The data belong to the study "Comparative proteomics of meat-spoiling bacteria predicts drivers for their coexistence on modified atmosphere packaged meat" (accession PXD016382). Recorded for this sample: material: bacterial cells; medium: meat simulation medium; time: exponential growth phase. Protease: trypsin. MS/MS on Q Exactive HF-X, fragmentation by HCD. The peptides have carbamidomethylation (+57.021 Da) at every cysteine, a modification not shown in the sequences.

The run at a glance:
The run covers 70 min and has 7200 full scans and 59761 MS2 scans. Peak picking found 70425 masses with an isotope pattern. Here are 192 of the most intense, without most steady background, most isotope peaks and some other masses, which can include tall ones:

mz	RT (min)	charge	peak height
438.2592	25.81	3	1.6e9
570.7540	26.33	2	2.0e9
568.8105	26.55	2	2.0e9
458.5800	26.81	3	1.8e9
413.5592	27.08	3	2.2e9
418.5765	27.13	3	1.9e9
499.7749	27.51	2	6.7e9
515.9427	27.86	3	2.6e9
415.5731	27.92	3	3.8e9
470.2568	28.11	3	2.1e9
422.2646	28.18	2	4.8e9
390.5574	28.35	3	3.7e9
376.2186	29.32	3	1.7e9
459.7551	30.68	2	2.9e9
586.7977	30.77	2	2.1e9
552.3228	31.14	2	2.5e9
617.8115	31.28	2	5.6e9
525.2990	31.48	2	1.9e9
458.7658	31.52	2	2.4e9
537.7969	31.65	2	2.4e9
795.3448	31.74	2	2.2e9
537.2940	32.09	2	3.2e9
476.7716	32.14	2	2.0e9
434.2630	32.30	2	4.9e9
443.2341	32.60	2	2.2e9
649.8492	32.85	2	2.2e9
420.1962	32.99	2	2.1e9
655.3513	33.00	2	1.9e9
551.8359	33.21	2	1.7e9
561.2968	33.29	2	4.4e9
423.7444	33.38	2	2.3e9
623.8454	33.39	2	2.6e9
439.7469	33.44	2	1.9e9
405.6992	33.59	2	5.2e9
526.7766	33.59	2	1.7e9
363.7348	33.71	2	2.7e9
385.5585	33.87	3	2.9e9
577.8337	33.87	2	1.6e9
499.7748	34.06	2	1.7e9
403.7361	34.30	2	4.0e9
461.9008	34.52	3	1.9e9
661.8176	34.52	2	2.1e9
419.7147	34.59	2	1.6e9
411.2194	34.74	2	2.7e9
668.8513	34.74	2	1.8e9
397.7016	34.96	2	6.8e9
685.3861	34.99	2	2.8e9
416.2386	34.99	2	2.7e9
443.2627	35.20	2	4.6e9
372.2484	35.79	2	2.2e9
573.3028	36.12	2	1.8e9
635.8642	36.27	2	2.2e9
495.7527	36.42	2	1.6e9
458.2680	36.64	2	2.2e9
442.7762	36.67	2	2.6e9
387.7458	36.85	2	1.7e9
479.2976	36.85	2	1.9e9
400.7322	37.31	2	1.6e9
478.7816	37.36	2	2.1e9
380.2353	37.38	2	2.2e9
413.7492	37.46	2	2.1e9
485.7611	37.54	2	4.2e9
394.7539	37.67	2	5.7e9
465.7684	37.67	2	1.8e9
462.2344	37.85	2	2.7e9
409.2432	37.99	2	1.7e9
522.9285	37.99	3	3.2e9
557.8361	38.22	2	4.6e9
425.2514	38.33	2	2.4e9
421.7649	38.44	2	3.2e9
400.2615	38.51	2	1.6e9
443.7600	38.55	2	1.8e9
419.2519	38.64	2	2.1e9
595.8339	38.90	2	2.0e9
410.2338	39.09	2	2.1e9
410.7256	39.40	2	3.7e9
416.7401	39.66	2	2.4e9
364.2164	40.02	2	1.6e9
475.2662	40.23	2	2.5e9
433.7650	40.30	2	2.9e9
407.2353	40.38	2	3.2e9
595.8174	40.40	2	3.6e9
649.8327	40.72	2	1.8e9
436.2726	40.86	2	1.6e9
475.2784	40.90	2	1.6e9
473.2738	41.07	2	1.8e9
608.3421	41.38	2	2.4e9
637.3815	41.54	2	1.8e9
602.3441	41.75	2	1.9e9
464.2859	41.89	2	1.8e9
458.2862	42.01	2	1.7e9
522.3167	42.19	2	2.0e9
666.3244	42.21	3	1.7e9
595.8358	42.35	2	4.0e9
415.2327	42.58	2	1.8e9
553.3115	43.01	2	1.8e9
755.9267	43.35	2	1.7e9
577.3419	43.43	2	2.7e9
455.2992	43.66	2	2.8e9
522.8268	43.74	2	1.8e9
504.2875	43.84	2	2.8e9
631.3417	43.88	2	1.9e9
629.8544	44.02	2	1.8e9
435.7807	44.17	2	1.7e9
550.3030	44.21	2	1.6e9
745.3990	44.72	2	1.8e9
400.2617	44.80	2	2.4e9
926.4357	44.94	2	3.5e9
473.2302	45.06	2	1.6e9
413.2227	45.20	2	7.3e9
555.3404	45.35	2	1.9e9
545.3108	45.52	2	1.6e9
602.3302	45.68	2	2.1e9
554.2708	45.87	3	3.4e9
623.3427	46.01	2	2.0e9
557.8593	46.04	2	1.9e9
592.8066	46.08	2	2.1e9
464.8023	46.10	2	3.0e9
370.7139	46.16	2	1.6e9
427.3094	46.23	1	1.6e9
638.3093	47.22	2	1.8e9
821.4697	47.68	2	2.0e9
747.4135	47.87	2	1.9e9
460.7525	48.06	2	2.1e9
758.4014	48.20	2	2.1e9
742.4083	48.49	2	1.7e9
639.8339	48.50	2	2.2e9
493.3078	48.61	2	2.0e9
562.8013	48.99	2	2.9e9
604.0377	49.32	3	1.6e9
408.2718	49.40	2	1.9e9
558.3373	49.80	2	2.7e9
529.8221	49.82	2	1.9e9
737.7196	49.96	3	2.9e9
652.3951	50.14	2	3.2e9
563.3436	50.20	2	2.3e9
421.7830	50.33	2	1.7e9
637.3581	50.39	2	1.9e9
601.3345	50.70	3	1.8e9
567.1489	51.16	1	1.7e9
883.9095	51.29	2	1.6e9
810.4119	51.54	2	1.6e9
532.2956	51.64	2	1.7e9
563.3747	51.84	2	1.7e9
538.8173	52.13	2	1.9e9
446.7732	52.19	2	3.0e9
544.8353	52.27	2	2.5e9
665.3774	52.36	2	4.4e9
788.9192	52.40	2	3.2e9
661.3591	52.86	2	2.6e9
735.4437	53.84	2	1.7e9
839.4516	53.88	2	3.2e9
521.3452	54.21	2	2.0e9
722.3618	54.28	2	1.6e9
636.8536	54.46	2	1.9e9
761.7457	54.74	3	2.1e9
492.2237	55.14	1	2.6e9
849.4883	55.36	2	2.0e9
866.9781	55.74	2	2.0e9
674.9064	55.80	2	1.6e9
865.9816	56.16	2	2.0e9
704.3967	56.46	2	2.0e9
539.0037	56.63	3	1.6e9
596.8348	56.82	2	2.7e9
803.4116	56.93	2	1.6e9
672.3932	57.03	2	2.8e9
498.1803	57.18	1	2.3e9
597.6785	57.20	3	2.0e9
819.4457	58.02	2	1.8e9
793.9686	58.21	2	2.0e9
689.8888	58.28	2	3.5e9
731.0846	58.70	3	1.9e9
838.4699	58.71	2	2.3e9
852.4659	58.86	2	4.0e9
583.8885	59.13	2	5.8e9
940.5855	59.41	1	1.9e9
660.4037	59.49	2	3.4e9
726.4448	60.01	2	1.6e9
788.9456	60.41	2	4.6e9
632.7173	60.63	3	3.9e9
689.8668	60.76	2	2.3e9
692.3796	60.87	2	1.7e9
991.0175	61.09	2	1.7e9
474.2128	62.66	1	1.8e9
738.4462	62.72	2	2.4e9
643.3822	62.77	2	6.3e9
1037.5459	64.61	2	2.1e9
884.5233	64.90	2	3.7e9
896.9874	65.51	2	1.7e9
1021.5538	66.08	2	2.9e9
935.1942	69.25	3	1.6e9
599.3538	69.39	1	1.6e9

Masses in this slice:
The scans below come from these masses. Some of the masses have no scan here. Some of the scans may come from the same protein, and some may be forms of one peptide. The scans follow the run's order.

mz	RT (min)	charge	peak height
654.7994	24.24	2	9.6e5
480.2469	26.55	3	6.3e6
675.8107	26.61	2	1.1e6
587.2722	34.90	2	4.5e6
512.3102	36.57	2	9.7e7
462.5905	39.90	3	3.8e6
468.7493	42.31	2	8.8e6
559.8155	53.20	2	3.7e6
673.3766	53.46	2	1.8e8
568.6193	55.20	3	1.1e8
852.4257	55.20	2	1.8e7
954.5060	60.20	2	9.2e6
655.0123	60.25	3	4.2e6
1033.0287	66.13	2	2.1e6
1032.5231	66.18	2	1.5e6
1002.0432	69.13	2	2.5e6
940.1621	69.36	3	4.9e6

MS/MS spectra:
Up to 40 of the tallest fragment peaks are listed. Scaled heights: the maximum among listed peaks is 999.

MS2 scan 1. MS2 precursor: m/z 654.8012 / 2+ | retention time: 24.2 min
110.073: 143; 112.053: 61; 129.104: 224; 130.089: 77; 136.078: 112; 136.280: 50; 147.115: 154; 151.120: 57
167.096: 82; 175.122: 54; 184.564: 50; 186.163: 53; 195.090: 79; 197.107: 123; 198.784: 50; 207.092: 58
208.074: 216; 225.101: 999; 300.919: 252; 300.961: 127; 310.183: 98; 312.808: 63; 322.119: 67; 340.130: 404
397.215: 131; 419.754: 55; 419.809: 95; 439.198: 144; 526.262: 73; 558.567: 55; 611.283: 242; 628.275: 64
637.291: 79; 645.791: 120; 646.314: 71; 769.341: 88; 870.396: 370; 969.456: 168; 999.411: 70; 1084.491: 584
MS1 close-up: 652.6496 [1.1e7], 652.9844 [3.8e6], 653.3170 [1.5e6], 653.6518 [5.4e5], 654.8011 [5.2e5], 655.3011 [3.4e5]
What each peak is: y1 +K at 147.12, y2 +Y at 310.18, y3 +S at 397.22, y4 +E at 526.26, y6 +N[+0.9840]Q at 769.34, y7 +T at 870.40, y8 +V at 969.46, y9 +D at 1084.49, y10++ +H at 611.28, b2 +SH at 225.10, b3 +D at 340.13, b4 +V at 439.20, b9 at 999.41, y1-H2O at 129.10, y1-NH3 at 130.09, y5-NH3 at 637.29, b2-H2O at 207.09, b3-H2O at 322.12, a2 at 197.11, parent-H2O++ at 645.79, imm(H) at 110.07, imm(Y) at 136.08
Putative peptide: SHDVTN[+0.9840]QESYK
P(correct): 0.85
Next best: SHDVTNQ[+0.9840]ESYK [0.15]
The site of the modification is ambiguous.

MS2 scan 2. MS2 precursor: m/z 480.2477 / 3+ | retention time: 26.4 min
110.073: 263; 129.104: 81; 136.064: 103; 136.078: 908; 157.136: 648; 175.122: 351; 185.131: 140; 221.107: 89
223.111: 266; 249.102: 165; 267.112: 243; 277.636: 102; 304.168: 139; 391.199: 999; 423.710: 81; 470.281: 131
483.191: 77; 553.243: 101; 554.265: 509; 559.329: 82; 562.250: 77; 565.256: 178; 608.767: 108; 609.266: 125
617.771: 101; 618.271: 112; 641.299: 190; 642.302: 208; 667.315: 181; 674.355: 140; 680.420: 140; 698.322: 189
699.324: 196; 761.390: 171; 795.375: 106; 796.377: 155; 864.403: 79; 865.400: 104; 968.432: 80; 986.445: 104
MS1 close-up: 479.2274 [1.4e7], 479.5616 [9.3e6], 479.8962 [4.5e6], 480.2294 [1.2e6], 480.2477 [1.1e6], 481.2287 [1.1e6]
What each peak is: y5 at 559.33, y6 +D at 674.36, y7 +S at 761.39, b6 at 565.26, imm(H) at 110.07
Putative peptide: GHQGGQLSDANNIK
P(correct): 0.90
Next best: none in contention

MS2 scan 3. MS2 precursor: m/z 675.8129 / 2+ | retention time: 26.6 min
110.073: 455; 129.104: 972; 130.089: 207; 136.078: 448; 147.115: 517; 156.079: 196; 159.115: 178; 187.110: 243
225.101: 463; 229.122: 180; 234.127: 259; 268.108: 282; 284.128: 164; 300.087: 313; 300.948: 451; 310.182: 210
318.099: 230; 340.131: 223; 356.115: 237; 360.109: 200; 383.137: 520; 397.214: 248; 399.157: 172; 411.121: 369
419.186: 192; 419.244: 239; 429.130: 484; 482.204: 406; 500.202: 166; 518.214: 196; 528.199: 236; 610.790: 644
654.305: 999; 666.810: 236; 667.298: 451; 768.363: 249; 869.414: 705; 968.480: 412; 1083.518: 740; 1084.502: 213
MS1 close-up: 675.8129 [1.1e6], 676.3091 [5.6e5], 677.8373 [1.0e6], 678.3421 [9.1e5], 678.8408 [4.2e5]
Against scan 1, the neutral mass is about 42.02 Da heavier. Recurring here: scan 1's y1, y2 and y3.
What each peak is: y1 +K at 147.12, y2 +Y at 310.18, y3 +S at 397.21, y6 +NQE at 768.36, y7 +T at 869.41, y8 +V at 968.48, y9 +D at 1083.52, y10++ +H at 610.79, b2 +[+43.0058]-SH at 268.11, b3 +D at 383.14, b4 +V at 482.20, y1-H2O at 129.10, y1-NH3 at 130.09, parent-H2O++ at 666.81, parent-NH3++ at 667.30, imm(H) at 110.07, imm(Y) at 136.08
Putative peptide: [+43.0058]-SHDVTNQESYK
P(correct): 0.90
Next best: none in contention

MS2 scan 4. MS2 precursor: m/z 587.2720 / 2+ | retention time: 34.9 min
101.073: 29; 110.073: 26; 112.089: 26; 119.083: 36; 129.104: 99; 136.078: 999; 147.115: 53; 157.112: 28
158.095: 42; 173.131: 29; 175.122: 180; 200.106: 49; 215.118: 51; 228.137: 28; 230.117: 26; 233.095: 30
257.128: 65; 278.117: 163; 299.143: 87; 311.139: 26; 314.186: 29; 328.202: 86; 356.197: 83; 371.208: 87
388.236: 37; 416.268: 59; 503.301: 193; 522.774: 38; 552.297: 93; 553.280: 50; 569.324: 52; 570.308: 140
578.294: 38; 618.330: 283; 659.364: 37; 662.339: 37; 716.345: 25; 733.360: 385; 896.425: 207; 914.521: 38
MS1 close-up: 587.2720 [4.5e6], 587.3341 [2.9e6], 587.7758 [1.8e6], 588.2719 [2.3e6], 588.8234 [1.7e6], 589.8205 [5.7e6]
What each peak is: y1 +R at 175.12, y4 +GAL at 416.27, y5 +S at 503.30, y6 +N[+0.9840] at 618.33, y7 +D at 733.36, y8 +Y at 896.43, b3 +GGY at 278.12, y1-H2O at 157.11, y1-NH3 at 158.10, imm(R-NH3) at 112.09, imm(Y) at 136.08
Putative peptide: GGYYDN[+0.9840]SGALR
P(correct): 0.99
Next best: none in contention

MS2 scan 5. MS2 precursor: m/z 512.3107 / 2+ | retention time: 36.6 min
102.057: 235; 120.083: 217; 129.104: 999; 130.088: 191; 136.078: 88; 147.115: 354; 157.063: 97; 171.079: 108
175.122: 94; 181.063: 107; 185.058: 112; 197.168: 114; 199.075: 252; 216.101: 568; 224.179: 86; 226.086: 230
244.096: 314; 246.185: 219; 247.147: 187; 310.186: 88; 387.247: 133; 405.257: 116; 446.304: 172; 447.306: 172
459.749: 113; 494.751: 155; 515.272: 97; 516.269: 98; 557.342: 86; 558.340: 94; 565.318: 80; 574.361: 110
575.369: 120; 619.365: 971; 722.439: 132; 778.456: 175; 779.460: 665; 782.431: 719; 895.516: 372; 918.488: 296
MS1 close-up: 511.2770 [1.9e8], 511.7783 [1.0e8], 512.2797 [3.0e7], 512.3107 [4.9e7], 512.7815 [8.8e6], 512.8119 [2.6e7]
What each peak is: y1 +R at 175.12, y5 at 619.37, y5++ at 310.19, y6 +Y at 782.43, y7 +L at 895.52, b3 +KLY at 405.26, b2-H2O at 224.18, b3-H2O at 387.25, imm(Y) at 136.08
Putative peptide: KLYPAIYR
P(correct): 0.99
Next best: none in contention

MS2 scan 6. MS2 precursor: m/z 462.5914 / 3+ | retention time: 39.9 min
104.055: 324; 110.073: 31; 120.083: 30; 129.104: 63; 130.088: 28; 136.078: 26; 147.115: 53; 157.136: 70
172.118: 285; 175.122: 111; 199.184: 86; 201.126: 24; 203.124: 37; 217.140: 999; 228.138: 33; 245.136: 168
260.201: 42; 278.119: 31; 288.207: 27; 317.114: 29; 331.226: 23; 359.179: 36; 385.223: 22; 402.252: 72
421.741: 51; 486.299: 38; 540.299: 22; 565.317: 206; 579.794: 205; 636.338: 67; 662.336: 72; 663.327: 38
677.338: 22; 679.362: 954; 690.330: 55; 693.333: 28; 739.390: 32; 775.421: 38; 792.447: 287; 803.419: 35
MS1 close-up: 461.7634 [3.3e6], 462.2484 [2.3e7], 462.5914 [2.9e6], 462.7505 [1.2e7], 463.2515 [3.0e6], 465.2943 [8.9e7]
What each peak is: y1 +R at 175.12, y2 +R at 331.23, y6++ at 421.74, y9++ +SND at 579.79, y10++ +I at 636.34, y4-NH3 at 540.30, a2 at 199.18
Putative peptide: IISNDVWPERR selected as M+1
P(correct): 0.85
Next best: none in contention

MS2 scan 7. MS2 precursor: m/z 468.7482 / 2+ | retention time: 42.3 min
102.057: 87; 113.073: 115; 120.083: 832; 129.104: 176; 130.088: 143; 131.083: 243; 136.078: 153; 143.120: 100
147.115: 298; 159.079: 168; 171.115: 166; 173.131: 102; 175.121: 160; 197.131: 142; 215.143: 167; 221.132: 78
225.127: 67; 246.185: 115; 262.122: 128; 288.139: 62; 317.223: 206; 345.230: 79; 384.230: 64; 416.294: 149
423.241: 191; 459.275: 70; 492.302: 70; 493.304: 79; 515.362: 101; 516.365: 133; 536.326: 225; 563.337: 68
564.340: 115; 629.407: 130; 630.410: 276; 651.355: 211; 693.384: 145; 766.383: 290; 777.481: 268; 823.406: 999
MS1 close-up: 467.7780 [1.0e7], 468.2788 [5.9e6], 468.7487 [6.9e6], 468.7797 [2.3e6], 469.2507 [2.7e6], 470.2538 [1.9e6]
What each peak is: y1 +R at 175.12, y3 +TF at 423.24, y4 +I at 536.33, y5 +D at 651.36, y6 +D at 766.38, y7 +G at 823.41, b2 +IG at 171.12, a2 at 143.12, IT-H2O internal at 197.13, IT internal at 215.14, imm(F) at 120.08
Putative peptide: IGDDITFR
P(correct): 0.99
Next best: none in contention
Probable second peptide in the scan: GTFNVVAVK (2+), giving y1 at 147.12, b2 at 159.08, y2 at 246.19, y3 at 317.22, y4 at 416.29, y5 at 515.36, y6 at 629.41

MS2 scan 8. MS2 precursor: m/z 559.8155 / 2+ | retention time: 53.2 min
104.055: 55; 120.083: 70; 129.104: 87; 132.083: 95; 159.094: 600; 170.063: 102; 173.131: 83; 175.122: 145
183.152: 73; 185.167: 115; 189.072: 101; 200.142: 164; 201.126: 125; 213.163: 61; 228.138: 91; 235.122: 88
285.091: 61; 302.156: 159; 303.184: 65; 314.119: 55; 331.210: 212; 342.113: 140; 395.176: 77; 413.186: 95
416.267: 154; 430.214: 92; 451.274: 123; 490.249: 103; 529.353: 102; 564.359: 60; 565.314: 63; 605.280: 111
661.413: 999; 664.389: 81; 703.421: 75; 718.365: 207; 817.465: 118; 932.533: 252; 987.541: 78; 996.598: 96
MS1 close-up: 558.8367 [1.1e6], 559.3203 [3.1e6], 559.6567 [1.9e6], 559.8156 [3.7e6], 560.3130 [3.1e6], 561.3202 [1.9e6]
What each peak is: y1 +R at 175.12, y3 +YI at 451.27, y4 +I at 564.36, y5 +P at 661.41, y5++ at 331.21, y8 +N[+0.9840]GV at 932.53, b2-NH3 at 285.09, b3-NH3 at 342.11, imm(W) at 159.09
Putative peptide: WN[+0.9840]GVPIYIR
P(correct): 0.99
Next best: none in contention

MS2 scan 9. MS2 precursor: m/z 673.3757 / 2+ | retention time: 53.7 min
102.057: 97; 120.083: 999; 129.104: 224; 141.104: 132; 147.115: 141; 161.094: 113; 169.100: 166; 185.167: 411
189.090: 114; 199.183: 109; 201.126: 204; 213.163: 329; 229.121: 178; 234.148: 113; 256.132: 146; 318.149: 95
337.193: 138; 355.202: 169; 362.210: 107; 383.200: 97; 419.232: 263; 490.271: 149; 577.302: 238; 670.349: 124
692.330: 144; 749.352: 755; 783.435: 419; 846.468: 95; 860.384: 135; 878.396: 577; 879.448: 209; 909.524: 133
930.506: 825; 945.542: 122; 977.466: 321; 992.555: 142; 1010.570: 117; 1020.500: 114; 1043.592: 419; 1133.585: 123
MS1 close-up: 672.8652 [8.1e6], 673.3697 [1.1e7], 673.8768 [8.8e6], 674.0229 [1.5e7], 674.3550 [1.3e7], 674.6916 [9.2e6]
What each peak is: y1 +K at 147.12, y2 +S at 234.15, y9 at 1020.50, y10 +L at 1133.59, b2 +VL at 213.16, y1-H2O at 129.10, a2 at 185.17, imm(E) at 102.06
Putative peptide: VLLDLSNELDSK
P(correct): 0.90
Next best: none in contention

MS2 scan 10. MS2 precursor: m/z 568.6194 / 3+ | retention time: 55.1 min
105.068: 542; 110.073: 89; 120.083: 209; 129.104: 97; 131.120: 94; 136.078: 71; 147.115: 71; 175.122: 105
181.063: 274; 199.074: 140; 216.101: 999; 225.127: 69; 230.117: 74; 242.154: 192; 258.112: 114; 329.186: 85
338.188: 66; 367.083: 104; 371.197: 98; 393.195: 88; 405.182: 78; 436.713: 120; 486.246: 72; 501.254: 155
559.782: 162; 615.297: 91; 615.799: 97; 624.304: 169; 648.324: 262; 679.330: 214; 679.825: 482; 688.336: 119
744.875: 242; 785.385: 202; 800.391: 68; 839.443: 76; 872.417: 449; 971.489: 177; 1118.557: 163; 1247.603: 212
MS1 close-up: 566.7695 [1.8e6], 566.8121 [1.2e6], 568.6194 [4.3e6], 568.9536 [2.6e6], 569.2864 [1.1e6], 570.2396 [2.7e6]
What each peak is: y1 +R at 175.12, y2 +Y at 338.19, y3 +Y at 501.25, y4 +F at 648.32, y5 +H at 785.39, y5++ at 393.20, y6 +S at 872.42, y6++ at 436.71, y7 +V at 971.49, y7++ at 486.25, y8 +F at 1118.56, y8++ at 559.78, y9 +E at 1247.60, y9++ at 624.30, y10++ +Q at 688.34, y11++ +I at 744.88, b2 +SQ at 216.10, b3 +I at 329.19, y9-H2O++ at 615.30, y10-H2O++ at 679.33, y10-NH3++ at 679.83, y12-NH3++ at 800.39, b2-NH3 at 199.07, QE-CO internal at 230.12, QI internal at 242.15, QE internal at 258.11, IQE internal at 371.20, QEF internal at 405.18, imm(H) at 110.07, imm(F) at 120.08, imm(Y) at 136.08, y9-H2O++ M+1 at 615.80
Putative peptide: SQIQEFVSHFYYR
P(correct): 0.99
Next best: none in contention

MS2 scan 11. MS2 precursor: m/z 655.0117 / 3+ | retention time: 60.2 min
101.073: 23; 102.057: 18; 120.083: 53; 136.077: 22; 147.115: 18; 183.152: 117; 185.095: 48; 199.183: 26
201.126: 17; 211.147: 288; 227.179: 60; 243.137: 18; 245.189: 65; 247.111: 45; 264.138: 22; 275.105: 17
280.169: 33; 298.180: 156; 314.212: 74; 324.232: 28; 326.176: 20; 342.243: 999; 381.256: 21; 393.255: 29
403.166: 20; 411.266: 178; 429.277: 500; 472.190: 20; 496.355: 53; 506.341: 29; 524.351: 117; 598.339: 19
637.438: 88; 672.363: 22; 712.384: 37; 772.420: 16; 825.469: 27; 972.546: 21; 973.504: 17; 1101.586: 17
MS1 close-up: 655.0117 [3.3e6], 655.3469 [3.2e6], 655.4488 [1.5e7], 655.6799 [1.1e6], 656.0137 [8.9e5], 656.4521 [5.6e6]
What each peak is: y1 +K at 147.12, y5 at 598.34, y6 +N at 712.38, y7 +L at 825.47, y8 +F at 972.55, y9 +E at 1101.59, y11++ +LE at 672.36, y13++ +SI at 772.42, b2-NH3 at 275.11, b3-NH3 at 403.17, a1 at 101.07, a2 at 264.14, imm(E) at 102.06, imm(F) at 120.08, imm(Y) at 136.08
Putative peptide: QYQSILEEFLNSHNIK
P(correct): 0.90
Next best: none in contention

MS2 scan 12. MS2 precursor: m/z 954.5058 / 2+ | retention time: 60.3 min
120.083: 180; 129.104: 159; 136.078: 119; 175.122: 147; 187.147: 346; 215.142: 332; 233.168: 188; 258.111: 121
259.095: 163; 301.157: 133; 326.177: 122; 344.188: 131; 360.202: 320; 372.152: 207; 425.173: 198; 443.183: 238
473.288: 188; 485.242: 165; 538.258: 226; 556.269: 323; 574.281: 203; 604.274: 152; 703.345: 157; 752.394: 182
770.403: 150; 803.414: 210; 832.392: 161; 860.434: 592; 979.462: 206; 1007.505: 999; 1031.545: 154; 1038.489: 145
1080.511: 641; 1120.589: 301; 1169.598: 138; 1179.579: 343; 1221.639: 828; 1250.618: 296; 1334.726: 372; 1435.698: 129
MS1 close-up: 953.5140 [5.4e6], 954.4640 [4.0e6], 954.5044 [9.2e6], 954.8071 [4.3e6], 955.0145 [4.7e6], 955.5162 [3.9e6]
What each peak is: y1 +R at 175.12, y3 +AN at 360.20, y4 +L at 473.29, y8 at 803.41, y9 +G at 860.43, y10 +F at 1007.51, y11 +I at 1120.59, y12 +T at 1221.64, y13 +I at 1334.73, b2 +EE at 259.10, b5 +TTL at 574.28, b14 at 1435.70, b4-H2O at 443.18, b5-H2O at 556.27, b7-H2O at 770.40, imm(F) at 120.08
Putative peptide: EETTLITIFGGTGDLANR
P(correct): 0.99
Next best: none in contention
Probable second peptide in the scan: TLEEGQAVTFEVEDGQR (2+), giving b2 at 215.14, b3 at 344.19, y5 at 604.27, y6 at 703.35, y7 at 832.39, y8 at 979.46, y9 at 1080.51, y10 at 1179.58, y11 at 1250.62

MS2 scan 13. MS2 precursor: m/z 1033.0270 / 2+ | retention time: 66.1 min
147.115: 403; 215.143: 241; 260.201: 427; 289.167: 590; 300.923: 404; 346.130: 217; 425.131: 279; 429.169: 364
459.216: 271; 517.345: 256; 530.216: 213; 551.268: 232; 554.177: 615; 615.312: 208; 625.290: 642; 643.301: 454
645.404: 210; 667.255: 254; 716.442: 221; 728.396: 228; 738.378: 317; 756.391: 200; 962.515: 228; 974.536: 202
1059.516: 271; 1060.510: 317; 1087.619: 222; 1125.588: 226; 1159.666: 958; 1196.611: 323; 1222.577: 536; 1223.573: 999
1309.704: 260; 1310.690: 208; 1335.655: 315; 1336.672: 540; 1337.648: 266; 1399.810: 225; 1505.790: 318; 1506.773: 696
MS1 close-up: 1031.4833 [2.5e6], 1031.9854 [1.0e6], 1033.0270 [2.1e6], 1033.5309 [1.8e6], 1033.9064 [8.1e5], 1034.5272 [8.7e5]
What each peak is: y2 +NR at 289.17, y4 +FD at 551.27, y8 at 1059.52, y9 +Y at 1222.58, y10 +I at 1335.66, b2 +LT at 215.14, b4 +ED at 459.22, b6 +VG at 615.31, b7 +L at 728.40, y8 M+1 at 1060.51, y9 M+1 at 1223.57
Putative peptide: LTEDVGLIYYTMIFDNR selected as M+2
P(correct): 0.90
Next best: none in contention

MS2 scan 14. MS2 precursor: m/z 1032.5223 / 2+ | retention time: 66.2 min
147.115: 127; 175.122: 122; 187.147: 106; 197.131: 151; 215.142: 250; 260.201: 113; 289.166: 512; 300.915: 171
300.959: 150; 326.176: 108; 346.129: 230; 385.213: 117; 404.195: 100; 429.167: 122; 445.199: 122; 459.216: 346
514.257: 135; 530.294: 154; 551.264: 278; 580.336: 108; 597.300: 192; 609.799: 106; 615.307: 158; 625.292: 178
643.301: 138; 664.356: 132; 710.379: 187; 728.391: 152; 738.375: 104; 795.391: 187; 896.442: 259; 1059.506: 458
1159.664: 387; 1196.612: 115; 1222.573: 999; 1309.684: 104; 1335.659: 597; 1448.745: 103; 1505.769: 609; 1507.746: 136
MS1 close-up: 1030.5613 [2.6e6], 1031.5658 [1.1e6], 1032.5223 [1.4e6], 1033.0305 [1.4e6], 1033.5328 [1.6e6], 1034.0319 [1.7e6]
What each peak is: y1 +R at 175.12, y2 +N at 289.17, y3 +D at 404.20, y4 +F at 551.26, y5 +I at 664.36, y6 +M at 795.39, y7 +T at 896.44, y8 +Y at 1059.51, y9 +Y at 1222.57, y10 +I at 1335.66, y11 +L at 1448.75, y12 +G at 1505.77, b2 +LT at 215.14, b4 +ED at 459.22, b6 +VG at 615.31, b7 +L at 728.39, b2-H2O at 197.13, b3-H2O at 326.18, b6-H2O at 597.30, b7-H2O at 710.38, a2 at 187.15, TED internal at 346.13, DVGL internal at 385.21, TEDV internal at 445.20
Putative peptide: LTEDVGLIYYTMIFDNR selected as M+1
P(correct): 0.99
Next best: none in contention

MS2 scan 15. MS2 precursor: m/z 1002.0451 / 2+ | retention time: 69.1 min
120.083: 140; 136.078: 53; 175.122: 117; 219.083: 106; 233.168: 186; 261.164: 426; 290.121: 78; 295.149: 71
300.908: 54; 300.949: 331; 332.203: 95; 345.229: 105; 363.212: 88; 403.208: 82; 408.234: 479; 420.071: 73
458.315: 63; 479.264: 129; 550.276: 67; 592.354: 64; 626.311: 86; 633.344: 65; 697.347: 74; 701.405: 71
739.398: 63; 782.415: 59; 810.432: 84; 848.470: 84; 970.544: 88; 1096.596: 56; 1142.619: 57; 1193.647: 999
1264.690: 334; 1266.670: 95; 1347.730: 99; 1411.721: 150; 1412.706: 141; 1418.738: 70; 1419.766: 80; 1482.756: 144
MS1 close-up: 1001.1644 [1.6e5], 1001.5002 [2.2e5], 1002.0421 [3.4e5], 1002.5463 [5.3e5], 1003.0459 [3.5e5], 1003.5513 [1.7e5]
What each peak is: y1 +R at 175.12, y3 +AV at 345.23, y4 +I at 458.32, y6 +NE at 701.41, y7 +F at 848.47, y9 +TF at 1096.60, y10 +P at 1193.65, y11 +A at 1264.69, y12 +M[+15.9949] at 1411.72, y13 +A at 1482.76, b2 +IF at 261.16, b3 +F at 408.23, b5 +LA at 592.35, b6 +M[+15.9949] at 739.40, b7 +A at 810.43, y12-CH4SO at 1347.73, a2 at 233.17, AM[+15.9949] internal at 219.08, AM[+15.9949]A internal at 290.12, FF internal at 295.15, FLA internal at 332.20, LAM[+15.9949]A internal at 403.21, imm(F) at 120.08
Putative peptide: IFFLAM[+15.9949]APTFFNEIAVR
P(correct): 0.99
Next best: none in contention

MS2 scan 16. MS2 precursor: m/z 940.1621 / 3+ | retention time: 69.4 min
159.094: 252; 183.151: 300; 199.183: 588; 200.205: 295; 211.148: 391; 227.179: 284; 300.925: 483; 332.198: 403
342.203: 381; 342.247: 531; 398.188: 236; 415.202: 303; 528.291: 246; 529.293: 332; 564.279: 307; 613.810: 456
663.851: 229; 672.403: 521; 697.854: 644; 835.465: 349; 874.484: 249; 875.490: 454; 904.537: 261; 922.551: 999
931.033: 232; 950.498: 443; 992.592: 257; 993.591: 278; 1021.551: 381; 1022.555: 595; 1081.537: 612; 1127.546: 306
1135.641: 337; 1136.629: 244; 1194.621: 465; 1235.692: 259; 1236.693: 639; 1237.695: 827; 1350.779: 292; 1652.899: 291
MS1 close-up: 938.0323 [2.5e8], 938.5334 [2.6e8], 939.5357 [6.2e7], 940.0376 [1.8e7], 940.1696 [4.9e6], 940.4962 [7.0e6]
What each peak is: y6 at 672.40, y7 +Y at 835.47, y8 +D at 950.50, y9 +M at 1081.54, y10 +L at 1194.62, b9 at 1127.55, b9++ at 564.28, b10++ +V at 613.81, b12-H2O++ at 697.85
Putative peptide: DMFQNHILQVVSLVLMDYPLSLDK
P(correct): 0.90
Next best: none in contention

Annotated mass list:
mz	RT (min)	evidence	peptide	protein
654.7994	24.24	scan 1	SHDVTN[+0.9840]QESYK (site uncertain)	zwf
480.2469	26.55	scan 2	GHQGGQLSDANNIK	DUF853 domain-containing protein (A0A291BUX7)
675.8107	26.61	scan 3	[+43.0058]-SHDVTNQESYK	zwf
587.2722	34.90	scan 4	GGYYDN[+0.9840]SGALR	zwf
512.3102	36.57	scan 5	KLYPAIYR	zwf
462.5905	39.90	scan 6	IISNDVWPERR selected as M+1	DUF853 domain-containing protein (A0A291BUX7)
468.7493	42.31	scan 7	IGDDITFR	DUF853 domain-containing protein (A0A291BUX7)
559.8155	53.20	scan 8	WN[+0.9840]GVPIYIR	zwf
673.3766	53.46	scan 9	VLLDLSNELDSK	zwf
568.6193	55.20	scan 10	SQIQEFVSHFYYR	zwf
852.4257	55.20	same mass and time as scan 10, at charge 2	SQIQEFVSHFYYR	zwf
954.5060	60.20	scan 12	EETTLITIFGGTGDLANR	zwf
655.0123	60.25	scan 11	QYQSILEEFLNSHNIK	DUF853 domain-containing protein (A0A291BUX7)
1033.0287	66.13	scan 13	LTEDVGLIYYTMIFDNR selected as M+2	Glyoxalase family protein (A0A2X0SC92)
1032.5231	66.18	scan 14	LTEDVGLIYYTMIFDNR selected as M+1	Glyoxalase family protein (A0A2X0SC92)
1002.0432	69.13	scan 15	IFFLAM[+15.9949]APTFFNEIAVR	zwf
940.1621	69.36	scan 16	DMFQNHILQVVSLVLMDYPLSLDK	zwf

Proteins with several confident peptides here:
- Scans 1, 3, 4, 5, 8, 9, 10, 12, 15 and 16: 9 peptides of Glucose-6-phosphate 1-dehydrogenase (zwf, A0A1D2LZM3). These scans cover residues 6-31, 72-107, 115-131, 226-260 and 331-339 of its 489 residues.
- Scans 2, 6, 7 and 11: 4 peptides of DUF853 domain-containing protein (CNY62_00580, A0A291BUX7). These scans cover residues 1020-1035, 1207-1217, 1311-1324 and 1509-1516 of its 1723 residues.